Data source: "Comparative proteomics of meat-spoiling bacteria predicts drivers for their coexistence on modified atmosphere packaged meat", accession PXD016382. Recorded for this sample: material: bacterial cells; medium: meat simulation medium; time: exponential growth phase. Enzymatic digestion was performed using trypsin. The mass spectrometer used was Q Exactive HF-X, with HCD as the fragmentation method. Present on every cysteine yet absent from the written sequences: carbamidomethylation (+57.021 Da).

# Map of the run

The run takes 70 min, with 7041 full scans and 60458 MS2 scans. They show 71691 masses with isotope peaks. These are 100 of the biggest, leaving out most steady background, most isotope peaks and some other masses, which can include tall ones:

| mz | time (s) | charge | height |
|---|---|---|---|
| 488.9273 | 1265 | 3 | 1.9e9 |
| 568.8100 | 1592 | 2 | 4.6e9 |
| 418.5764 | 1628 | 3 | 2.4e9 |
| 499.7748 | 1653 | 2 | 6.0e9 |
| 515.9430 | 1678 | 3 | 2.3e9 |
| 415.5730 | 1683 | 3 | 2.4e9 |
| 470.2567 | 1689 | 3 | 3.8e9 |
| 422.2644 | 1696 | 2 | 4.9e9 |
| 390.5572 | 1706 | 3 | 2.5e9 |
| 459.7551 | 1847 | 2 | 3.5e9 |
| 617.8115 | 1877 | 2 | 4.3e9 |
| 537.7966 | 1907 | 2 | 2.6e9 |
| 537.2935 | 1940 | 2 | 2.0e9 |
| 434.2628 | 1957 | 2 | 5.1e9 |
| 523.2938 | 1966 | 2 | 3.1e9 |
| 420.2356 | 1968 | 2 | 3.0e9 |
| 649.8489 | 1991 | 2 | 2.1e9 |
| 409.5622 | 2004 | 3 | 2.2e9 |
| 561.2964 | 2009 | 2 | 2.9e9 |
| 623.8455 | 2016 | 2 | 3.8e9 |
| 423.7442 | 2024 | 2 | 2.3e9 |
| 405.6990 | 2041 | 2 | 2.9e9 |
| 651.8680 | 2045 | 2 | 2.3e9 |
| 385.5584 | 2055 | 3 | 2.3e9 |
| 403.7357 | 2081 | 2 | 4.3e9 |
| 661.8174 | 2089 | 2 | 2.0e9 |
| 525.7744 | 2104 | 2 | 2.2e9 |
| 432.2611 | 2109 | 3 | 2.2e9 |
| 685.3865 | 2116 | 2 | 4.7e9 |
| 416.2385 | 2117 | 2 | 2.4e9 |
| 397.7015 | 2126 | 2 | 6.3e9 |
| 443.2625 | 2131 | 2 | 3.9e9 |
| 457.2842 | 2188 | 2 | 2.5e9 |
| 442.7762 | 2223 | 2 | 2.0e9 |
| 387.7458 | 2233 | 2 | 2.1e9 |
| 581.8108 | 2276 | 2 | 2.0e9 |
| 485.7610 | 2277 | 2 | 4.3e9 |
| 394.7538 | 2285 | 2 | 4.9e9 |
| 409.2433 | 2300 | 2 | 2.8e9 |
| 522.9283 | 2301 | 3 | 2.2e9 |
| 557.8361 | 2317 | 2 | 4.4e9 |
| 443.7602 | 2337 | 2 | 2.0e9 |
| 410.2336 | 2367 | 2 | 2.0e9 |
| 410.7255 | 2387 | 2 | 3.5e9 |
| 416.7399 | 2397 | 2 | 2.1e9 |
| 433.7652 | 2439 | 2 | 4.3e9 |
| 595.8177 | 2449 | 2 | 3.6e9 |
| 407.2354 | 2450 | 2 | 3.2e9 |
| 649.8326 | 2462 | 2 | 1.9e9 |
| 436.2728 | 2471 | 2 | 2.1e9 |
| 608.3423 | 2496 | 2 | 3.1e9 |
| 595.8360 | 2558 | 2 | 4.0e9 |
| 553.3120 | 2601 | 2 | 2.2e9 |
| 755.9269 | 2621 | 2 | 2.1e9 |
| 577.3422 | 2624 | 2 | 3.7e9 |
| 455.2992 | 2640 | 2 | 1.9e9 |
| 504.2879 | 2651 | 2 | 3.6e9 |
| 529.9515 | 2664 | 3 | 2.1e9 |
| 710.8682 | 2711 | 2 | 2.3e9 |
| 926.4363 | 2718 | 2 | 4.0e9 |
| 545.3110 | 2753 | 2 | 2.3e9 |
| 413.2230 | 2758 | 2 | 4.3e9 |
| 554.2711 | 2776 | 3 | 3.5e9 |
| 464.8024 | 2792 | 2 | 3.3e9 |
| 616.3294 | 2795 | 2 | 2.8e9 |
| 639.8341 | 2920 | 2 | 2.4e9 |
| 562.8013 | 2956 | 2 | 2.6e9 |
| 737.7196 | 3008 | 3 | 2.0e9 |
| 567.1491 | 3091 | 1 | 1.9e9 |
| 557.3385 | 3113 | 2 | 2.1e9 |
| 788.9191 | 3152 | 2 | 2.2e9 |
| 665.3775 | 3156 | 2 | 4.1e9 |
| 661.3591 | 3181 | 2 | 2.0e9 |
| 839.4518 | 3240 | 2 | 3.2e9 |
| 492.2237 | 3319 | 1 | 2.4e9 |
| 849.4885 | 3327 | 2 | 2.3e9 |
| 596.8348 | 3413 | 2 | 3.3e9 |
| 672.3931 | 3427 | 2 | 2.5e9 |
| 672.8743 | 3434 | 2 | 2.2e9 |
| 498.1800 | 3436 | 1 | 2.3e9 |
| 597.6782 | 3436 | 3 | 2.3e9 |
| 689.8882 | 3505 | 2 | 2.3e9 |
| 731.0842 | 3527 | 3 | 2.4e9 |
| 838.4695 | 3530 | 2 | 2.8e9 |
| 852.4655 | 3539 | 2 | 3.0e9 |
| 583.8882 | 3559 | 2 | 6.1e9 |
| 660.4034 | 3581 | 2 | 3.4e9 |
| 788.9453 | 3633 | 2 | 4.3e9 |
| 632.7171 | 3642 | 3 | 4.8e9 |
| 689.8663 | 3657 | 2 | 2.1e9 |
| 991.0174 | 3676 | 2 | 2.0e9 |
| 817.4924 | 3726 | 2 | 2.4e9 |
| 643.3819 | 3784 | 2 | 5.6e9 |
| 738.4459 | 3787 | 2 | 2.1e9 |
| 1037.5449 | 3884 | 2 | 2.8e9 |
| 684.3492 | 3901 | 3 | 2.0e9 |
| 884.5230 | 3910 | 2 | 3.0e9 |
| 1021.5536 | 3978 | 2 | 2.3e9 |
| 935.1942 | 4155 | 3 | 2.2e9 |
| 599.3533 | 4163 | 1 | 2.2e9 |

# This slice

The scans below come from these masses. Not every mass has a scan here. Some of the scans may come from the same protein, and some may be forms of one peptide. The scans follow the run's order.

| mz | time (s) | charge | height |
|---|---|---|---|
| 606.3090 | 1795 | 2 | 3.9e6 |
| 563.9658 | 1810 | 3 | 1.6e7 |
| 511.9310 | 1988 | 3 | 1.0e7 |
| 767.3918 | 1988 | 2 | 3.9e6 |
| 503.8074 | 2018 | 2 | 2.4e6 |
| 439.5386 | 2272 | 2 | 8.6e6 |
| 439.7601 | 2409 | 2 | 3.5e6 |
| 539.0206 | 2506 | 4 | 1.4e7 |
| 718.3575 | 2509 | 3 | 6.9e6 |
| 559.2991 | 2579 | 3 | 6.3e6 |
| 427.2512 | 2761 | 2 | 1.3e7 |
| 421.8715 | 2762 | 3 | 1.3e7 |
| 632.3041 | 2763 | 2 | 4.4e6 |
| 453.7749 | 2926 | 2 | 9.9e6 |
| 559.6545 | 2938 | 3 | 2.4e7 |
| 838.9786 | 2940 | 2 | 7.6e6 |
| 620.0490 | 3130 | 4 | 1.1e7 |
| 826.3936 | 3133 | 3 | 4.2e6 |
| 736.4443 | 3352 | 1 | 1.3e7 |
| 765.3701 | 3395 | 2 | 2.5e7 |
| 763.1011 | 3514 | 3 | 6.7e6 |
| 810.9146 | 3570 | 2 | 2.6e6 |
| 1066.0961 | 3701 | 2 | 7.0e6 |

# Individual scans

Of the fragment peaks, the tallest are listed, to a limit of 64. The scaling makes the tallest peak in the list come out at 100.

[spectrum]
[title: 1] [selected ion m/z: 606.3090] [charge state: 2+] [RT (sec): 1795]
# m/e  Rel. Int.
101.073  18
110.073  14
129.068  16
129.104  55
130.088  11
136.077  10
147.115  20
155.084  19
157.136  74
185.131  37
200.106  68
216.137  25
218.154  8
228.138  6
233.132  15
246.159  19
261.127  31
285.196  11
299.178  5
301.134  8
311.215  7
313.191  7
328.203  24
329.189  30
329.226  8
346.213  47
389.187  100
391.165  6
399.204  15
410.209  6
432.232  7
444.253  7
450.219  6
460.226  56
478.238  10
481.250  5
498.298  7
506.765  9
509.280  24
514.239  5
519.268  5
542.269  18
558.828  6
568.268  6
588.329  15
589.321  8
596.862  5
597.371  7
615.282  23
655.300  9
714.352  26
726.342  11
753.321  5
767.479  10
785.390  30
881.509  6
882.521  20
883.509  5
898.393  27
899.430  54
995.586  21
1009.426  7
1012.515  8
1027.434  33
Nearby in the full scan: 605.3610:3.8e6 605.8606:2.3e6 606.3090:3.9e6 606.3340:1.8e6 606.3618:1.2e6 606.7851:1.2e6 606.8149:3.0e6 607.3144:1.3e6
Putative peptide: GAALNAVTDHDK (confidence 90%)
Protein: Protein-tyrosine-phosphatase (CNY62_08335, A0A291KH28)
Ions assigned:
200.106  b3+
129.104  y1-H2O+
899.430  y8+
785.390  y7+
714.352  y6+
615.282  y5+
147.115  y1+
101.073  a2+
129.068  b2+
399.204  y3+
110.073  immonium H
285.196  a4+
130.088  y1-NH3+
506.765  y9++
1012.515  y9+
313.191  b4+
450.219  y8++
410.209  b5-NH3+
299.178  ALN internal
481.250  b6-NH3+
514.239  y4+
Probable second peptide in the scan: ALEGDASYEEK, 2+, precursor 606.29. Ions: b2+ 185.131, y4+ 568.268, y5+ 655.300, y6+ 726.342, y8+ 898.393, y9+ 1027.434

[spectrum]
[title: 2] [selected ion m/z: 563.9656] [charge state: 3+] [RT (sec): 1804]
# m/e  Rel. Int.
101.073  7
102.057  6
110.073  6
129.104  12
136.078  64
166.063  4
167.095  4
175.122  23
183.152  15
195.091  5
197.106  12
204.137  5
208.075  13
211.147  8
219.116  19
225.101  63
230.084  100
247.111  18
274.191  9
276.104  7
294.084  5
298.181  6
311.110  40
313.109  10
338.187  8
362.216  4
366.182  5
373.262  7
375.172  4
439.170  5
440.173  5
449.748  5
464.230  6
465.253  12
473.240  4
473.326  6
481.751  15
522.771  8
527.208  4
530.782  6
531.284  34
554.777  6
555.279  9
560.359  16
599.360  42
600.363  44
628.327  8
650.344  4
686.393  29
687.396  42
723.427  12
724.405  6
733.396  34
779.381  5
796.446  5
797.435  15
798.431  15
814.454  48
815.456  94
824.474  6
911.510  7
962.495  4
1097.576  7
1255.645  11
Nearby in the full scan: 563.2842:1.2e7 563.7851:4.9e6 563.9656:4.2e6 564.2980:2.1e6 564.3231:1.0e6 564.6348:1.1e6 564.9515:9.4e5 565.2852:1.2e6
Putative peptide: SHPLSAGESTYSGIKR (confidence 99%)
Protein: RNase adapter RapZ (CNY62_01025, A0A291BV75)
Ions assigned:
136.078  immonium Y
225.101  b2+
733.396  y14++
175.122  y1+
560.359  y5+
197.106  a2+
723.427  y6+
1255.645  y12+
628.327  y12++
911.510  y8+
1097.576  y10+
473.326  y4+
824.474  y7+
110.073  immonium H
298.181  PLS internal
102.057  immonium E
779.381  b8+
362.216  y6++
Probable second peptide in the scan: YM(ox)QSPEVVR, 2+, precursor 562.78. Ions: y2+ 274.191, b2+ 311.110, y3+ 373.262, b3+ 439.170, y5+ 599.360, y6+ 686.393, y7+ 814.454

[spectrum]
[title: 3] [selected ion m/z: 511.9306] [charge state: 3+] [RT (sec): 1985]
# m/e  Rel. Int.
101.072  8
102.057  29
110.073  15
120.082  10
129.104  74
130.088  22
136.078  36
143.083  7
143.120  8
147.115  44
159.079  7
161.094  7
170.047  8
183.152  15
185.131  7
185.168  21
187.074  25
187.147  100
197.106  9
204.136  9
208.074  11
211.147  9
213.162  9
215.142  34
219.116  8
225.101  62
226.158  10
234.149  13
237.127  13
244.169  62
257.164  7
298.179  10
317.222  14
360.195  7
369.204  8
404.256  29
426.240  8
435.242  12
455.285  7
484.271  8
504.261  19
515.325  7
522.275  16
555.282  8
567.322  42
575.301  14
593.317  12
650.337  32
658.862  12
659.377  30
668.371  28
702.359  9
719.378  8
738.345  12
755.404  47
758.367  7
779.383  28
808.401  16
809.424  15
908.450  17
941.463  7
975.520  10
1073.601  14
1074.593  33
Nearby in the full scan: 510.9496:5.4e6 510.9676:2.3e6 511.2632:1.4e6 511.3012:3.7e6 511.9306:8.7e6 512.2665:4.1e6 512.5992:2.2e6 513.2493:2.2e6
Against scan 2, this peptide measures about 156.10 Da lighter. The peaks in common include that scan's b2+ and b8+. Moved by the same mass: scan 2's y4+ to 317.222 (y3+ here), y5+ to 404.256 (y4+ here), y6+ to 567.322 (y5+ here), y7+ to 668.371 (y6+ here), y8+ to 755.404 (y7+ here).
Putative peptide: SHPLSAGESTYSGIK (confidence 99%)
Protein: RNase adapter RapZ (CNY62_01025, A0A291BV75)
Ions assigned:
129.104  y1-H2O+
225.101  b2+
755.404  y7+
147.115  y1+
567.322  y5+
136.078  immonium Y
650.337  b7+
102.057  immonium E
404.256  y4+
779.383  b8+
668.371  y6+
130.088  y1-NH3+
504.261  b5-H2O+
522.275  b5+
110.073  immonium H
575.301  b6-H2O+
317.222  y3+
593.317  b6+
435.242  b4+
298.179  PLS internal
197.106  a2+
555.282  PLSAGE internal
426.240  PLSAG internal
369.204  y7-H2O++
941.463  y9+

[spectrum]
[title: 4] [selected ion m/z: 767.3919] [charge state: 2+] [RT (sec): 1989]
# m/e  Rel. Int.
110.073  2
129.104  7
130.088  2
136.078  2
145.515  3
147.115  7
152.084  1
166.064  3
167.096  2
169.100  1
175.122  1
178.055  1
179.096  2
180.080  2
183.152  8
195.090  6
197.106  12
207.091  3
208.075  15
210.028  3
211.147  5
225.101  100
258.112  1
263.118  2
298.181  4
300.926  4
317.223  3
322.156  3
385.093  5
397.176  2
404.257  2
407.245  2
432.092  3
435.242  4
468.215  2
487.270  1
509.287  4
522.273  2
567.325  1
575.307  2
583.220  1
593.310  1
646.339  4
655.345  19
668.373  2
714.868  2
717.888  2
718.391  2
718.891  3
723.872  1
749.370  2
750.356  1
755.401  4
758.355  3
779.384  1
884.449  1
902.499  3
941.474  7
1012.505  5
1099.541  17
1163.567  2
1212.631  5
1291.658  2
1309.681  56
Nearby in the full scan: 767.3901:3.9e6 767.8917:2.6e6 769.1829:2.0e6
The same neutral mass as scan 3, in a different charge state and at about the same time. Recurring here: scan 3's b8+, y1+, y3+, y4+, y5+, y6+, y7+ and y9+.
Putative peptide: SHPLSAGESTYSGIK (confidence 99%)
Protein: RNase adapter RapZ (CNY62_01025, A0A291BV75)
Ions assigned:
225.101  b2+
1309.681  y13+
655.345  y13++
1099.541  y11+
197.106  a2+
183.152  PL-CO internal
941.474  y9+
147.115  y1+
129.104  y1-H2O+
211.147  PL internal
1012.505  y10+
1212.631  y12+
755.401  y7+
435.242  b4+
646.339  y13-H2O++
298.181  PLS internal
317.223  y3+
207.091  b2-H2O+
322.156  b3+
1291.658  y13-H2O+
130.088  y1-NH3+
714.868  y14-H2O++
404.257  y4+
407.245  a4+
522.273  b5+
575.307  b6-H2O+
668.373  y6+
110.073  immonium H
136.078  immonium Y
593.310  b6+
884.449  y8+
723.872  y14++
258.112  AGE internal
779.384  b8+
567.325  y5+

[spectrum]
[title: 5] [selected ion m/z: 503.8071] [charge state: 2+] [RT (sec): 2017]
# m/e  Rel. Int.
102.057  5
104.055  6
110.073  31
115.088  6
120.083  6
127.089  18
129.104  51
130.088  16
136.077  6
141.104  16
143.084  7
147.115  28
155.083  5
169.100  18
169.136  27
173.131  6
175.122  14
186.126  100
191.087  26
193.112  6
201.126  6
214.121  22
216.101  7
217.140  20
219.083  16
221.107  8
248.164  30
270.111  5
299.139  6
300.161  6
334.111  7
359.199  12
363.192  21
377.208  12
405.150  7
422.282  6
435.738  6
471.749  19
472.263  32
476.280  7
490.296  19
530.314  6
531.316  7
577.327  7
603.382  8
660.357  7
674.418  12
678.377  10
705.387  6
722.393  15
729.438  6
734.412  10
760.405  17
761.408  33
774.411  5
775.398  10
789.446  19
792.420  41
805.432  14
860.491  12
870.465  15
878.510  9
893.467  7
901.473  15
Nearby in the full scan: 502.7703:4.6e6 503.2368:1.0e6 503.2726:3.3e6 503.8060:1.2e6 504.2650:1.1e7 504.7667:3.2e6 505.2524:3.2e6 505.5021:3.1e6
Putative peptide: KDIIDFKK (confidence 50%)
Protein: Protein-tyrosine-phosphatase (CNY62_08335, A0A291KH28), if the peptide is right
Ions assigned:
147.115  y1+
130.088  y1-NH3+
860.491  b7+
878.510  y7+
120.083  immonium F
422.282  y3+

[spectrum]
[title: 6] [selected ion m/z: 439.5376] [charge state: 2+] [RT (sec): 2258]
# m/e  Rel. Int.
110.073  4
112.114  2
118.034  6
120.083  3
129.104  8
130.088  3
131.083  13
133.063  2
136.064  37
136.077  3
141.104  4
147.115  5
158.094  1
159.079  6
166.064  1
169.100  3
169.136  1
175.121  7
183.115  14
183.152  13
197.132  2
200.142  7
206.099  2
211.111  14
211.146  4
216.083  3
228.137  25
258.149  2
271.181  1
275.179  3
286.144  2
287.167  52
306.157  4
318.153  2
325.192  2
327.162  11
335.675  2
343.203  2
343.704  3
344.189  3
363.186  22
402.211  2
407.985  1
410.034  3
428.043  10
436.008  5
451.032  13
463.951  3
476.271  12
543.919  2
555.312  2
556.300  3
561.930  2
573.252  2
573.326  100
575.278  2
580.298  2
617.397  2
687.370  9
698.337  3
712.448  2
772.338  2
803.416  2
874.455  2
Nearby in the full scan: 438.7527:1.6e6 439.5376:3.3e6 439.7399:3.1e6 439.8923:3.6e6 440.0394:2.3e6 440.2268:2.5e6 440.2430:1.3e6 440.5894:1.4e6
Putative peptide: no confident match

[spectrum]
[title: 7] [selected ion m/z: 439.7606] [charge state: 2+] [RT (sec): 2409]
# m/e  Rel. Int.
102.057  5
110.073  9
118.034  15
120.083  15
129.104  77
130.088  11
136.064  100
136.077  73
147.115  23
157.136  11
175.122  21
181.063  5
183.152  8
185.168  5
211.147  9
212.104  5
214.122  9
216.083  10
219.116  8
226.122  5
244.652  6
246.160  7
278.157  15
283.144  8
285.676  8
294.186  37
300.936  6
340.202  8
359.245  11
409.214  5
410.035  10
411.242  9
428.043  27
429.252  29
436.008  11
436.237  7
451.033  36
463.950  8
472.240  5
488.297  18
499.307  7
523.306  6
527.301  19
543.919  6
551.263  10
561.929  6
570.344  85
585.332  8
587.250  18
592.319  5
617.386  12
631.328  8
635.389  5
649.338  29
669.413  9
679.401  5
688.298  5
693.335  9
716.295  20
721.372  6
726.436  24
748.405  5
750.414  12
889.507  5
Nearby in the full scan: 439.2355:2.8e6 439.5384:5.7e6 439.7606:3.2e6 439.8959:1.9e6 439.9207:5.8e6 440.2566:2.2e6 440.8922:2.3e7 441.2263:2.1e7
Putative peptide: KDIIDFK (confidence 90%)
Protein: Protein-tyrosine-phosphatase (CNY62_08335, A0A291KH28)
Ions assigned:
129.104  y1-H2O+
294.186  y2+
147.115  y1+
120.083  immonium F
750.414  y6+
130.088  y1-NH3+
585.332  b5+
409.214  y3+
226.122  b2-H2O+
635.389  y5+

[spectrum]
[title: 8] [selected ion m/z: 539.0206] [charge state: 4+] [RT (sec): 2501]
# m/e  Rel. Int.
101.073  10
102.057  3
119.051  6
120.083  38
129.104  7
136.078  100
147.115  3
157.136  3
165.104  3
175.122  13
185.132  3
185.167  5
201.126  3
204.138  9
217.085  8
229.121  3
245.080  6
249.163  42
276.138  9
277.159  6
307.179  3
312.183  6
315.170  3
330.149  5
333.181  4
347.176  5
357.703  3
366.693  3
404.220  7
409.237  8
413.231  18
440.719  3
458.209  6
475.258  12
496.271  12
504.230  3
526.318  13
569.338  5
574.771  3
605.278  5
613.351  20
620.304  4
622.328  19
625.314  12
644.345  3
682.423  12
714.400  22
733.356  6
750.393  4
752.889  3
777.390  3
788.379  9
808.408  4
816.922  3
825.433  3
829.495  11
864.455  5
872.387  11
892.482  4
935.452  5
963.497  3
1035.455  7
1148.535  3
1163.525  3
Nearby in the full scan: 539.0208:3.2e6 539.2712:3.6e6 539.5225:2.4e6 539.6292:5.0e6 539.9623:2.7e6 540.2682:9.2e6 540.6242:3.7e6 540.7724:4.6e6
Putative peptide: YIDEQLRDDYQTSLTHR (confidence 99%)
Protein: RNase adapter RapZ (CNY62_01025, A0A291BV75)
Ions assigned:
136.078  immonium Y
249.163  a2+
714.400  y6+
613.351  y5+
413.231  y3+
526.318  y4+
175.122  y1+
101.073  immonium Q
217.085  DE-CO internal
245.080  DE internal
277.159  b2+
312.183  y2+
808.408  y13-NH3++
229.121  ID internal
102.057  immonium E
825.433  y7-NH3+
201.126  SL internal
752.889  y12++
307.179  y5++
1148.535  b9+
574.771  b9++
357.703  y6++
816.922  y13++
Probable second peptide in the scan: KPETLLFYESPHR, 3+, precursor 539.63. Ions: y3+ 409.237, y4+ 496.271, b5+ 569.338, y5+ 625.314, b6+ 682.423, y6+ 788.379, b7+ 829.495, y7+ 935.452

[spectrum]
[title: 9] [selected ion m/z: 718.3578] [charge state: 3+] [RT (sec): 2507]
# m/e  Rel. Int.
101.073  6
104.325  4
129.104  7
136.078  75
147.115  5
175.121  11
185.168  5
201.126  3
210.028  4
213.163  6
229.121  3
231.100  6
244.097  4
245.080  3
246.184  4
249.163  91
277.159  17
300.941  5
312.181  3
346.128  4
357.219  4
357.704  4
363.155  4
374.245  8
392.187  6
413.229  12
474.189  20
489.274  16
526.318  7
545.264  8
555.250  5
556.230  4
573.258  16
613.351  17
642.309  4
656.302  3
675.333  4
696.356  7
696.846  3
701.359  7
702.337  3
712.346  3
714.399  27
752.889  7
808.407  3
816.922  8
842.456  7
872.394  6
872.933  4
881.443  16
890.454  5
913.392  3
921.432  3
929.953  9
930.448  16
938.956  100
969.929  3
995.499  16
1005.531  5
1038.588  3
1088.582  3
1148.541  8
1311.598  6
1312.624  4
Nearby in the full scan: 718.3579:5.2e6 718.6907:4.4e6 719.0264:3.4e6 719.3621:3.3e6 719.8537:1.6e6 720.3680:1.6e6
Same neutral mass as scan 8, in a different charge state and at about the same time. Shared peaks include scan 8's y2+, y3+, y4+, y5+, y6+, y6++, y12++ and y13++.
Putative peptide: YIDEQLRDDYQTSLTHR (confidence 99%)
Protein: RNase adapter RapZ (CNY62_01025, A0A291BV75)
Ions assigned:
938.956  y15++
249.163  a2+
136.078  immonium Y
714.399  y6+
277.159  b2+
613.351  y5+
930.448  y15-NH3++
881.443  y14++
995.499  y16++
413.229  y3+
175.121  y1+
929.953  y15-H2O++
816.922  y13++
1148.541  b9+
842.456  y7+
526.318  y4+
752.889  y12++
392.187  b3+
101.073  immonium Q
1311.598  b10+
1005.531  y8+
872.933  y14-NH3++
357.704  y6++
808.407  y13-NH3++
656.302  b10++
201.126  SL internal
245.080  DE internal
312.181  y2+
229.121  ID internal

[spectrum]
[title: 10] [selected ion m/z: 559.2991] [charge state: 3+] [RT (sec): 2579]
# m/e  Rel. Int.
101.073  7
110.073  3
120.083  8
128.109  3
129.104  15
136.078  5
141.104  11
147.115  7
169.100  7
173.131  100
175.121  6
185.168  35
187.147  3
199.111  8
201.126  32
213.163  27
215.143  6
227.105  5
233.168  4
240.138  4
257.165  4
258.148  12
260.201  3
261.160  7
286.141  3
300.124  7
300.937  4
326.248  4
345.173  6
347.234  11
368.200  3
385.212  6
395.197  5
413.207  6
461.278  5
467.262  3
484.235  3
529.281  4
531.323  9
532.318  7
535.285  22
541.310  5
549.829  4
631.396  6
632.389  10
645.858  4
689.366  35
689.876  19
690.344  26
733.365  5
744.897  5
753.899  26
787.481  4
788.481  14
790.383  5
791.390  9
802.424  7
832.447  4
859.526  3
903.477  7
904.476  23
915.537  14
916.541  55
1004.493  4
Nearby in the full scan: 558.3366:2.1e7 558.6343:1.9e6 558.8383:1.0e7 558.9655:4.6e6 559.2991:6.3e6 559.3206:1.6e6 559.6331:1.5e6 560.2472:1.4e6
Putative peptide: APESNDYLLNINRR via the M+1 peak (confidence 90%)
Protein: Protein-tyrosine-phosphatase (CNY62_08335, A0A291KH28)
Ions assigned:
753.899  y12++
535.285  y13+++
141.104  a2+
531.323  y8++
802.424  y13++
169.100  b2+
175.121  y1+
744.897  y12-H2O++
136.078  immonium Y
645.858  y10++

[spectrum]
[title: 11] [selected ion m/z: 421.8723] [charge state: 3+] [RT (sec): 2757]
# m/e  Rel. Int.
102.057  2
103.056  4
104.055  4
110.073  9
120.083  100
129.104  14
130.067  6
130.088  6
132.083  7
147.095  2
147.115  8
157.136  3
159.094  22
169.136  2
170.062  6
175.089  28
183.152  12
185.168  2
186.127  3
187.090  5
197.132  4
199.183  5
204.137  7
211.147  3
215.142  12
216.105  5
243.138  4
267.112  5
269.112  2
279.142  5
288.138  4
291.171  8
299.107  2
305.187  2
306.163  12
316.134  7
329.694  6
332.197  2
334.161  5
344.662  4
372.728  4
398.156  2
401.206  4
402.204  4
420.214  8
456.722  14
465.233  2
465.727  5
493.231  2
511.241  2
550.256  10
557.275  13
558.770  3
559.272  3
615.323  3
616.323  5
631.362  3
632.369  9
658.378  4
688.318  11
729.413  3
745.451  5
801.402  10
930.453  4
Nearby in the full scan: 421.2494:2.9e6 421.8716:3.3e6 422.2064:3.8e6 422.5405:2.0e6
Putative peptide: FWELMHESGK (confidence 99%)
Protein: RNase adapter RapZ (CNY62_01025, A0A291BV75)
Ions assigned:
120.083  immonium F
159.094  immonium W
129.104  y1-H2O+
456.722  y8-H2O++
557.275  y5+
306.163  a2+
215.142  EL-CO internal
688.318  y6+
550.256  y9-NH3++
801.402  y7+
110.073  immonium H
420.214  y4+
147.115  y1+
291.171  y3+
204.137  y2+
316.134  WE internal
130.088  y1-NH3+
279.142  y5++
465.727  y8++
267.112  HE internal
334.161  b2+
402.204  y4-H2O+
930.453  y8+
104.055  immonium M
344.662  y6++
401.206  y7++
288.138  WE-CO internal
243.138  EL internal
559.272  y9++ 13C
186.127  y2-H2O+
558.770  y9++
511.241  ELMH internal
269.112  MH internal
398.156  MHE internal
102.057  immonium E

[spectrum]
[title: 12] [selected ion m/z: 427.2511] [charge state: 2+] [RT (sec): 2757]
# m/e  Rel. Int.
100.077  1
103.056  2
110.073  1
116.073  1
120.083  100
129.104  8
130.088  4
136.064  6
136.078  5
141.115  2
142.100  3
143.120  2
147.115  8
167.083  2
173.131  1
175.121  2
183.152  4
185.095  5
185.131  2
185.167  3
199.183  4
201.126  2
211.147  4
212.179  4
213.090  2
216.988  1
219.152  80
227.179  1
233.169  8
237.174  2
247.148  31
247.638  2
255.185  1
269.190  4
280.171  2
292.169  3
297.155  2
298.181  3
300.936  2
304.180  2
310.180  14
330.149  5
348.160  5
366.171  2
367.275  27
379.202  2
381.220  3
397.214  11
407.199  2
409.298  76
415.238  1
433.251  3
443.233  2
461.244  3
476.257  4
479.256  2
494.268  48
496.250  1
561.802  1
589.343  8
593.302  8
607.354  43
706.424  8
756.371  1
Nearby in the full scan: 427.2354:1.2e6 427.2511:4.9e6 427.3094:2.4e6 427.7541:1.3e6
Putative peptide: FVLPSYK (confidence 99%)
Protein: RNase adapter RapZ (CNY62_01025, A0A291BV75)
Ions assigned:
120.083  immonium F
219.152  a2+
494.268  y4+
607.354  y5+
247.148  b2+
310.180  y2+
397.214  y3+
589.343  y5-H2O+
706.424  y6+
129.104  y1-H2O+
147.115  y1+
136.078  immonium Y
330.149  PSY-H2O internal
185.095  PS internal
348.160  PSY internal
476.257  y4-H2O+
183.152  LP-CO internal
211.147  LP internal
130.088  y1-NH3+
298.181  LPS internal
461.244  LPSY internal
292.169  y2-H2O+
280.171  LPS-H2O internal
379.202  y3-H2O+
167.083  PS-H2O internal
304.180  y5++
247.638  y4++

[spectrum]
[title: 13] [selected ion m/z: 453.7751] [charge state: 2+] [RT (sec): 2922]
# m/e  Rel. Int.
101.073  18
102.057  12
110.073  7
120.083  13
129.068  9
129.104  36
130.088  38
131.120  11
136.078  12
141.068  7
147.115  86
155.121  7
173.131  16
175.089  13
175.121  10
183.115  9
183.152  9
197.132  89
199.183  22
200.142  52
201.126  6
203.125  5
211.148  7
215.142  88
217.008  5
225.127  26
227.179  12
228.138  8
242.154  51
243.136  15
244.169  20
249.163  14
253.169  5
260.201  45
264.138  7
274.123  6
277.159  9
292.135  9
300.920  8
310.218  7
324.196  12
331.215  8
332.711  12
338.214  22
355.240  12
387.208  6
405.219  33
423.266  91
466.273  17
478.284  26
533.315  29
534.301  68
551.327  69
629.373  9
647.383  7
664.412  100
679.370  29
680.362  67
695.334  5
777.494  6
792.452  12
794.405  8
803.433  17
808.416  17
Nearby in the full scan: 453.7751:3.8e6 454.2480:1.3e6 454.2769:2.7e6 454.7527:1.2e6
Putative peptide: ELLQYLK (confidence 99%)
Protein: RNase adapter RapZ (CNY62_01025, A0A291BV75)
Ions assigned:
664.412  y5+
423.266  y3+
215.142  a2+
147.115  y1+
551.327  y4+
534.301  y4-NH3+
242.154  LQ internal
260.201  y2+
130.088  y1-NH3+
129.104  y1-H2O+
405.219  LQY internal
533.315  y4-H2O+
225.127  b2-H2O+
199.183  LL-CO internal
338.214  b3-H2O+
101.073  immonium Q
466.273  b4-H2O+
243.136  b2+
249.163  YL-CO internal
136.078  immonium Y
332.711  y5++
227.179  LL internal
324.196  y5-NH3++
355.240  LLQ internal
102.057  a1+
292.135  QY internal
277.159  YL internal
647.383  y5-NH3+
264.138  QY-CO internal
777.494  y6+

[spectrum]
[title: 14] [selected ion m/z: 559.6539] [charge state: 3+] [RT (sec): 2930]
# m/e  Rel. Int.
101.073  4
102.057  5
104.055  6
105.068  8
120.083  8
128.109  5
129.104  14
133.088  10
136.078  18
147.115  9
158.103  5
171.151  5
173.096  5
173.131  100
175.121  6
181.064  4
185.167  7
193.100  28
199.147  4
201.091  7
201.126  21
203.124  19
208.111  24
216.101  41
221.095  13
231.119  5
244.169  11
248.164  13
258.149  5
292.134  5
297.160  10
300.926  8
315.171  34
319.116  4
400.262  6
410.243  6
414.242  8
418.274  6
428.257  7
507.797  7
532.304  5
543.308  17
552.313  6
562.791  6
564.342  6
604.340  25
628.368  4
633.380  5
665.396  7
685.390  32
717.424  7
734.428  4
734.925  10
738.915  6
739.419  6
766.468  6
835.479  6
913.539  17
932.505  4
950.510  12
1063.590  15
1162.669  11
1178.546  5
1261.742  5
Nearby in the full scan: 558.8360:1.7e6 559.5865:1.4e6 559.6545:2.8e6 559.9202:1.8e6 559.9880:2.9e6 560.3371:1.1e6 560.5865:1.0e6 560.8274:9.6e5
Putative peptide: SISQVVIDTTNFKPK (confidence 99%)
Protein: RNase adapter RapZ (CNY62_01025, A0A291BV75)
Ions assigned:
173.131  a2+
315.171  SQV internal
201.126  b2+
1063.590  y9+
129.104  y1-H2O+
950.510  y8+
1162.669  y10+
244.169  y2+
297.160  SQV-H2O internal
147.115  y1+
120.083  immonium F
414.242  SQVV internal
428.257  ISQV internal
739.419  y13++ 13C
835.479  y7+
738.915  y13++
532.304  y9++
1261.742  y11+
633.380  y5+
932.505  y8-H2O+
101.073  immonium Q
734.428  y6+

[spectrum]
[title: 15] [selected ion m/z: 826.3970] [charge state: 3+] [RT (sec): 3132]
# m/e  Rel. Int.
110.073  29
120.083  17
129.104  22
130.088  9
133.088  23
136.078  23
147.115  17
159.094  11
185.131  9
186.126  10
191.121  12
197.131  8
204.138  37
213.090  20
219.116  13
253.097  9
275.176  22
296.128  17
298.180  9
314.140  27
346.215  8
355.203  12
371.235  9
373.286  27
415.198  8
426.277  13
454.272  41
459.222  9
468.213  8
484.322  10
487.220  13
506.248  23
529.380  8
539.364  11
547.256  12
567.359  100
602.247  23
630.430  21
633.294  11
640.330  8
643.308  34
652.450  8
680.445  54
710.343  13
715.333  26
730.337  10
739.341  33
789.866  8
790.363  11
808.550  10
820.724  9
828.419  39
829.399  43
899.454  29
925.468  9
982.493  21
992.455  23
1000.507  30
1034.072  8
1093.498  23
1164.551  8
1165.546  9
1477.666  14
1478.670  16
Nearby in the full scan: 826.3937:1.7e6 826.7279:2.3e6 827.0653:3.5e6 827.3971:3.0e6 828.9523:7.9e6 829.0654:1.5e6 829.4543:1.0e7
Putative peptide: AFMHDLLATPDTATYWHCAAGK (confidence 99%)
Protein: Protein-tyrosine-phosphatase (CNY62_08335, A0A291KH28)
Ions assigned:
828.419  b7+
204.138  y2+
643.308  y6+
739.341  y13++
1000.507  b9+
110.073  immonium H
899.454  b8+
314.140  TPD internal
715.333  b6+
506.248  y5+
136.078  immonium Y
602.247  b5+
992.455  y8+
1093.498  y9+
275.176  y3+
129.104  y1-H2O+
982.493  b9-H2O+
213.090  PD internal
296.128  TPD-H2O internal
120.083  immonium F
147.115  y1+
1478.670  y13+ 13C
1477.666  y13+
219.116  b2+
487.220  b4+
547.256  y9++
191.121  a2+
159.094  immonium W
633.294  y11++
790.363  y14++ 13C
730.337  y13-H2O++
186.126  y2-H2O+
1165.546  y10+ 13C
253.097  HD internal
820.724  p-NH3+++
459.222  a4+
185.131  LA internal
130.088  y1-NH3+
1164.551  y10+
346.215  y4+
789.866  y14++
415.198  y7++

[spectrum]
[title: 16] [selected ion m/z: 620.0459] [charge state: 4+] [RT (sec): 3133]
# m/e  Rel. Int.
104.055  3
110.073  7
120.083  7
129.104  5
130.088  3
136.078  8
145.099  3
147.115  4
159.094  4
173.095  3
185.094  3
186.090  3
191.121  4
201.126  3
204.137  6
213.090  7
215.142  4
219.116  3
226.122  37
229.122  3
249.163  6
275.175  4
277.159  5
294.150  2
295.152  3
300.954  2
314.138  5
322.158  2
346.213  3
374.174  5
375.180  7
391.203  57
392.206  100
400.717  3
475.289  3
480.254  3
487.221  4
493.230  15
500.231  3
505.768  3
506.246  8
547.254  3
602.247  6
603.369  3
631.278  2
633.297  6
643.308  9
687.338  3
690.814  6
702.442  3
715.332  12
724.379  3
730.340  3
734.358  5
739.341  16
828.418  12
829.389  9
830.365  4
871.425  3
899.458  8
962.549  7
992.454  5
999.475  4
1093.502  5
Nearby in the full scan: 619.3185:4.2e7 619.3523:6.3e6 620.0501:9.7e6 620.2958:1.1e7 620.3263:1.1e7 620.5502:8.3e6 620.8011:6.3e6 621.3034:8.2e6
The same neutral mass as scan 15, in a different charge state and at about the same time. Shared peaks include that scan's y4+, y5+, y6+, y8+, y9+, y9++, y11++ and y13++.
Putative peptide: AFMHDLLATPDTATYWHCAAGK (confidence 90%)
Protein: Protein-tyrosine-phosphatase (CNY62_08335, A0A291KH28)
Ions assigned:
739.341  y13++
493.230  y13+++
715.332  b6+
828.418  b7+
829.389  y7+
643.308  y6+
506.246  y5+
899.458  b8+
136.078  immonium Y
110.073  immonium H
120.083  immonium F
204.137  y2+
690.814  y12++
633.297  y11++
602.247  b5+
734.358  b14-H2O++
129.104  y1-H2O+
1093.502  y9+
314.138  TPD internal
992.454  y8+
147.115  y1+
487.221  b4+
159.094  immonium W
275.175  y3+
191.121  a2+
219.116  b2+
104.055  immonium M
547.254  y9++
130.088  y1-NH3+
730.340  y13-H2O++
346.213  y4+
687.338  a6+
322.158  y6++

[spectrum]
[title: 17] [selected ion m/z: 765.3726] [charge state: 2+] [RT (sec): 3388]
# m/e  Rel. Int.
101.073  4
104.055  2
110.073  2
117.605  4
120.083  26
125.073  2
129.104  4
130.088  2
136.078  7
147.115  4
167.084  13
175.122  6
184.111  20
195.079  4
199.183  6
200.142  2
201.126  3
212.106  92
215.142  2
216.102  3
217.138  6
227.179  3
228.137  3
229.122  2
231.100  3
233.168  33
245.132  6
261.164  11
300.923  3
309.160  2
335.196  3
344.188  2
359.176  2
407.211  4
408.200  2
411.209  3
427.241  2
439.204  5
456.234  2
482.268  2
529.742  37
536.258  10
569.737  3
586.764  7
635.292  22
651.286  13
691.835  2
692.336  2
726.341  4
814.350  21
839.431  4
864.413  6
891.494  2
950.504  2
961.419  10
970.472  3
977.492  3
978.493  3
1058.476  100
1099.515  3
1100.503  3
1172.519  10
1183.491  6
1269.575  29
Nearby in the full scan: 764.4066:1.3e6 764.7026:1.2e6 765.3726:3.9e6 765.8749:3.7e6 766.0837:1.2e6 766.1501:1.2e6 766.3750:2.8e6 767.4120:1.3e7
Putative peptide: FLPNPFYDETMR (confidence 99%)
Protein: RNase adapter RapZ (CNY62_01025, A0A291BV75)
Ions assigned:
1058.476  y8+
212.106  PN internal
529.742  y8++
233.168  a2+
1269.575  y10+
120.083  immonium F
635.292  y10++
814.350  y6+
184.111  PN-CO internal
651.286  y5+
261.164  b2+
961.419  y7+
536.258  y4+
1172.519  y9+
586.764  y9++
136.078  immonium Y
175.122  y1+
245.132  PF internal
217.138  PF-CO internal
407.211  y3+
231.100  ET internal
359.176  NPF internal
692.336  y11++ 13C
456.234  PNPF internal
104.055  immonium M
691.835  y11++
309.160  PNP internal
408.200  PFY internal

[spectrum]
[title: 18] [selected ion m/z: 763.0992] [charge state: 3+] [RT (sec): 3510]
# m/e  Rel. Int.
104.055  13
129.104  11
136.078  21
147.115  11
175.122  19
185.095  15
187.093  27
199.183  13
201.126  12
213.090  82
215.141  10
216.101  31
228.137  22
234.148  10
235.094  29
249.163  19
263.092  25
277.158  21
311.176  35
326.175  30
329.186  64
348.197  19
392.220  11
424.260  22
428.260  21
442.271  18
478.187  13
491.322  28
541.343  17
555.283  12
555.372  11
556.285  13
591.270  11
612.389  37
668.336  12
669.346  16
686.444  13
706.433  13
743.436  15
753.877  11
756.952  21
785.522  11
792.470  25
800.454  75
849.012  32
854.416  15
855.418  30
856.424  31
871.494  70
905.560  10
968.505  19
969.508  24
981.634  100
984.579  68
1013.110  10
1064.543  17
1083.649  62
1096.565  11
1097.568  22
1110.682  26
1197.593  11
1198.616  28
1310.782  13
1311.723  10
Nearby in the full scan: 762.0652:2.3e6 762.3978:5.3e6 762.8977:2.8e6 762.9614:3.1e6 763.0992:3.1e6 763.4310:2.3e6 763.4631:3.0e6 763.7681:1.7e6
Putative peptide: MMSQILATTSLEPVVAQAIKR (confidence 99%)
Protein: Protein-tyrosine-phosphatase (CNY62_08335, A0A291KH28)
Ions assigned:
981.634  y9+
612.389  y11++
849.012  y16++
326.175  EPV internal
235.094  a2+
491.322  y9++
1110.682  y10+
263.092  b2+
792.470  y15++
756.952  y14++
175.122  y1+
478.187  b4+
686.444  y6+
706.433  y13++
1310.782  y12+
104.055  immonium M
785.522  y7+
591.270  b5+
905.560  y17++
1013.110  y19++
Probable second peptide in the scan: INTIVIAGMGGPLIR, 2+, precursor 762.96. Ions: b2+ 228.137, b3+ 329.186, b4+ 442.271, b5+ 541.343, y5+ 555.372, y7+ 743.436, y8+ 800.454, y9+ 871.494, y10+ 984.579, y11+ 1083.649

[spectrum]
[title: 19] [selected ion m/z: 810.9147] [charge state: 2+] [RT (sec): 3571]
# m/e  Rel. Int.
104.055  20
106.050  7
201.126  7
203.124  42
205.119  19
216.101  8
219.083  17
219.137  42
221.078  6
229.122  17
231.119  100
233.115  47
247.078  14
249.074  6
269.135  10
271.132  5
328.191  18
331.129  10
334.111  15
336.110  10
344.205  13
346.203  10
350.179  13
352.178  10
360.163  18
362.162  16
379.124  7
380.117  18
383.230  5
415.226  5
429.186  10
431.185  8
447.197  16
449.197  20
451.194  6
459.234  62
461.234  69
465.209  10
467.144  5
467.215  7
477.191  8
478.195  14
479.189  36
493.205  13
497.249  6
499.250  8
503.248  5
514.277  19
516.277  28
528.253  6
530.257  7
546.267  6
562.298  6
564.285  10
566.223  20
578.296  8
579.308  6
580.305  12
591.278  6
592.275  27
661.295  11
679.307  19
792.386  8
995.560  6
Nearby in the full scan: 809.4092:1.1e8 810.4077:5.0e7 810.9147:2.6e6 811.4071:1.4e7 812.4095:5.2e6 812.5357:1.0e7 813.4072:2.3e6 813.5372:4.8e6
Putative peptide: unidentified

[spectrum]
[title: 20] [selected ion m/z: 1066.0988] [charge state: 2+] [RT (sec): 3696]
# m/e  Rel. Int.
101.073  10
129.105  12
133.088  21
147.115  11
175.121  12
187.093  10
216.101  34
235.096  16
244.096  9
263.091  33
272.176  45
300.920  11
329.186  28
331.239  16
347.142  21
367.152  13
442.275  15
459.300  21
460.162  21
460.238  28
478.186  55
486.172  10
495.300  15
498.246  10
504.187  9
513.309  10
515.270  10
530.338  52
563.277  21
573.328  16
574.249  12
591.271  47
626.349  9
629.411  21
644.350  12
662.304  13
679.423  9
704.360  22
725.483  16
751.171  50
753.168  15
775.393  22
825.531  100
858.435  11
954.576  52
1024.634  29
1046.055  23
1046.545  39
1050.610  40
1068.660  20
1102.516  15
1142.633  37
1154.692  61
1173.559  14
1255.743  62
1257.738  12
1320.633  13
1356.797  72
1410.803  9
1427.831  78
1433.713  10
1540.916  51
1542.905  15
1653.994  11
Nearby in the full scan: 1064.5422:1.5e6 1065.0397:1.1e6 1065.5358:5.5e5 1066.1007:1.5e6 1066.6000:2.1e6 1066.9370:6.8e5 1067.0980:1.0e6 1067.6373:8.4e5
Compared with scan 18, this peptide measures about 156.09 Da lighter. Shared peaks include scan 18's b2+, b4+ and b5+. Shifted by that mass: that scan's y9+ to 825.531 (y8+ here), y10+ to 954.576 (y9+ here), y12+ to 1154.692 (y11+ here).
Putative peptide: MMSQILATTSLEPVVAQAIK (confidence 99%)
Protein: Protein-tyrosine-phosphatase (CNY62_08335, A0A291KH28)
Ions assigned:
825.531  y8+
1427.831  y14+
1356.797  y13+
1255.743  y12+
1154.692  y11+
478.186  b4+
530.338  y5+
954.576  y9+
1540.916  y15+
591.271  b5+
216.101  SQ internal
263.091  b2+
329.186  SQI internal
704.360  b6+
775.393  b7+
563.277  a5+
347.142  MSQ internal
629.411  y6+
459.300  y4+
331.239  y3+
235.096  a2+
442.275  y4-NH3+
495.300  PVVAQ internal
574.249  b5-NH3+
129.105  y1-H2O+
147.115  y1+
858.435  b8-H2O+
1653.994  y16+
101.073  immonium Q
513.309  y5-NH3+
1410.803  y14-NH3+

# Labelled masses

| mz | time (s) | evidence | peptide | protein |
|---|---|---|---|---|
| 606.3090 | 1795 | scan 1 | GAALNAVTDHDK | Protein-tyrosine-phosphatase (A0A291KH28) |
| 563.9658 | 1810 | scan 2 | SHPLSAGESTYSGIKR | RNase adapter RapZ (A0A291BV75) |
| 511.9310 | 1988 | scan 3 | SHPLSAGESTYSGIK | RNase adapter RapZ (A0A291BV75) |
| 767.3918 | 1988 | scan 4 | SHPLSAGESTYSGIK | RNase adapter RapZ (A0A291BV75) |
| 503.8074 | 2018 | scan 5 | KDIIDFKK (only a guess) | Protein-tyrosine-phosphatase (A0A291KH28), if the peptide is right |
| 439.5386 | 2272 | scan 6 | not assigned | - |
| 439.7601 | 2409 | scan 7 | KDIIDFK | Protein-tyrosine-phosphatase (A0A291KH28) |
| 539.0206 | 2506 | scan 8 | YIDEQLRDDYQTSLTHR | RNase adapter RapZ (A0A291BV75) |
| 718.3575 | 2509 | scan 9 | YIDEQLRDDYQTSLTHR | RNase adapter RapZ (A0A291BV75) |
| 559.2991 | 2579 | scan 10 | APESNDYLLNINRR via the M+1 peak | Protein-tyrosine-phosphatase (A0A291KH28) |
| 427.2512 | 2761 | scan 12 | FVLPSYK | RNase adapter RapZ (A0A291BV75) |
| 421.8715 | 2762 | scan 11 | FWELMHESGK | RNase adapter RapZ (A0A291BV75) |
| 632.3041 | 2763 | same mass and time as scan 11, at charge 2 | FWELMHESGK | RNase adapter RapZ (A0A291BV75) |
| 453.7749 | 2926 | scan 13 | ELLQYLK | RNase adapter RapZ (A0A291BV75) |
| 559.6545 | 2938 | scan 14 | SISQVVIDTTNFKPK | RNase adapter RapZ (A0A291BV75) |
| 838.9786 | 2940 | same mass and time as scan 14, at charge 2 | SISQVVIDTTNFKPK | RNase adapter RapZ (A0A291BV75) |
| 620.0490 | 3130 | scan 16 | AFMHDLLATPDTATYWHCAAGK | Protein-tyrosine-phosphatase (A0A291KH28) |
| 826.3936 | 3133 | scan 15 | AFMHDLLATPDTATYWHCAAGK | Protein-tyrosine-phosphatase (A0A291KH28) |
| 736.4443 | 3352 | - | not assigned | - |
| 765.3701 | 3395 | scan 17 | FLPNPFYDETMR | RNase adapter RapZ (A0A291BV75) |
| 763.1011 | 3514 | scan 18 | MMSQILATTSLEPVVAQAIKR | Protein-tyrosine-phosphatase (A0A291KH28) |
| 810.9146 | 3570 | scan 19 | not assigned | - |
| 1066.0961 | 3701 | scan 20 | MMSQILATTSLEPVVAQAIK | Protein-tyrosine-phosphatase (A0A291KH28) |

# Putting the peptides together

- Scans 1, 7, 10, 15, 16, 18 and 20: 6 peptides of Protein-tyrosine-phosphatase (CNY62_08335, A0A291KH28). These scans cover residues 44-55, 114-127, 140-161, 200-220 and 256-262 of its 267 residues. Scan 5 may belong here too.
- Scans 2, 3, 4, 8, 9, 11, 12, 13, 14 and 17: 8 peptides of RNase adapter RapZ (CNY62_01025, A0A291BV75). These scans cover residues 46-55, 110-125, 128-149, 192-203, 235-241 and 267-283 of its 291 residues.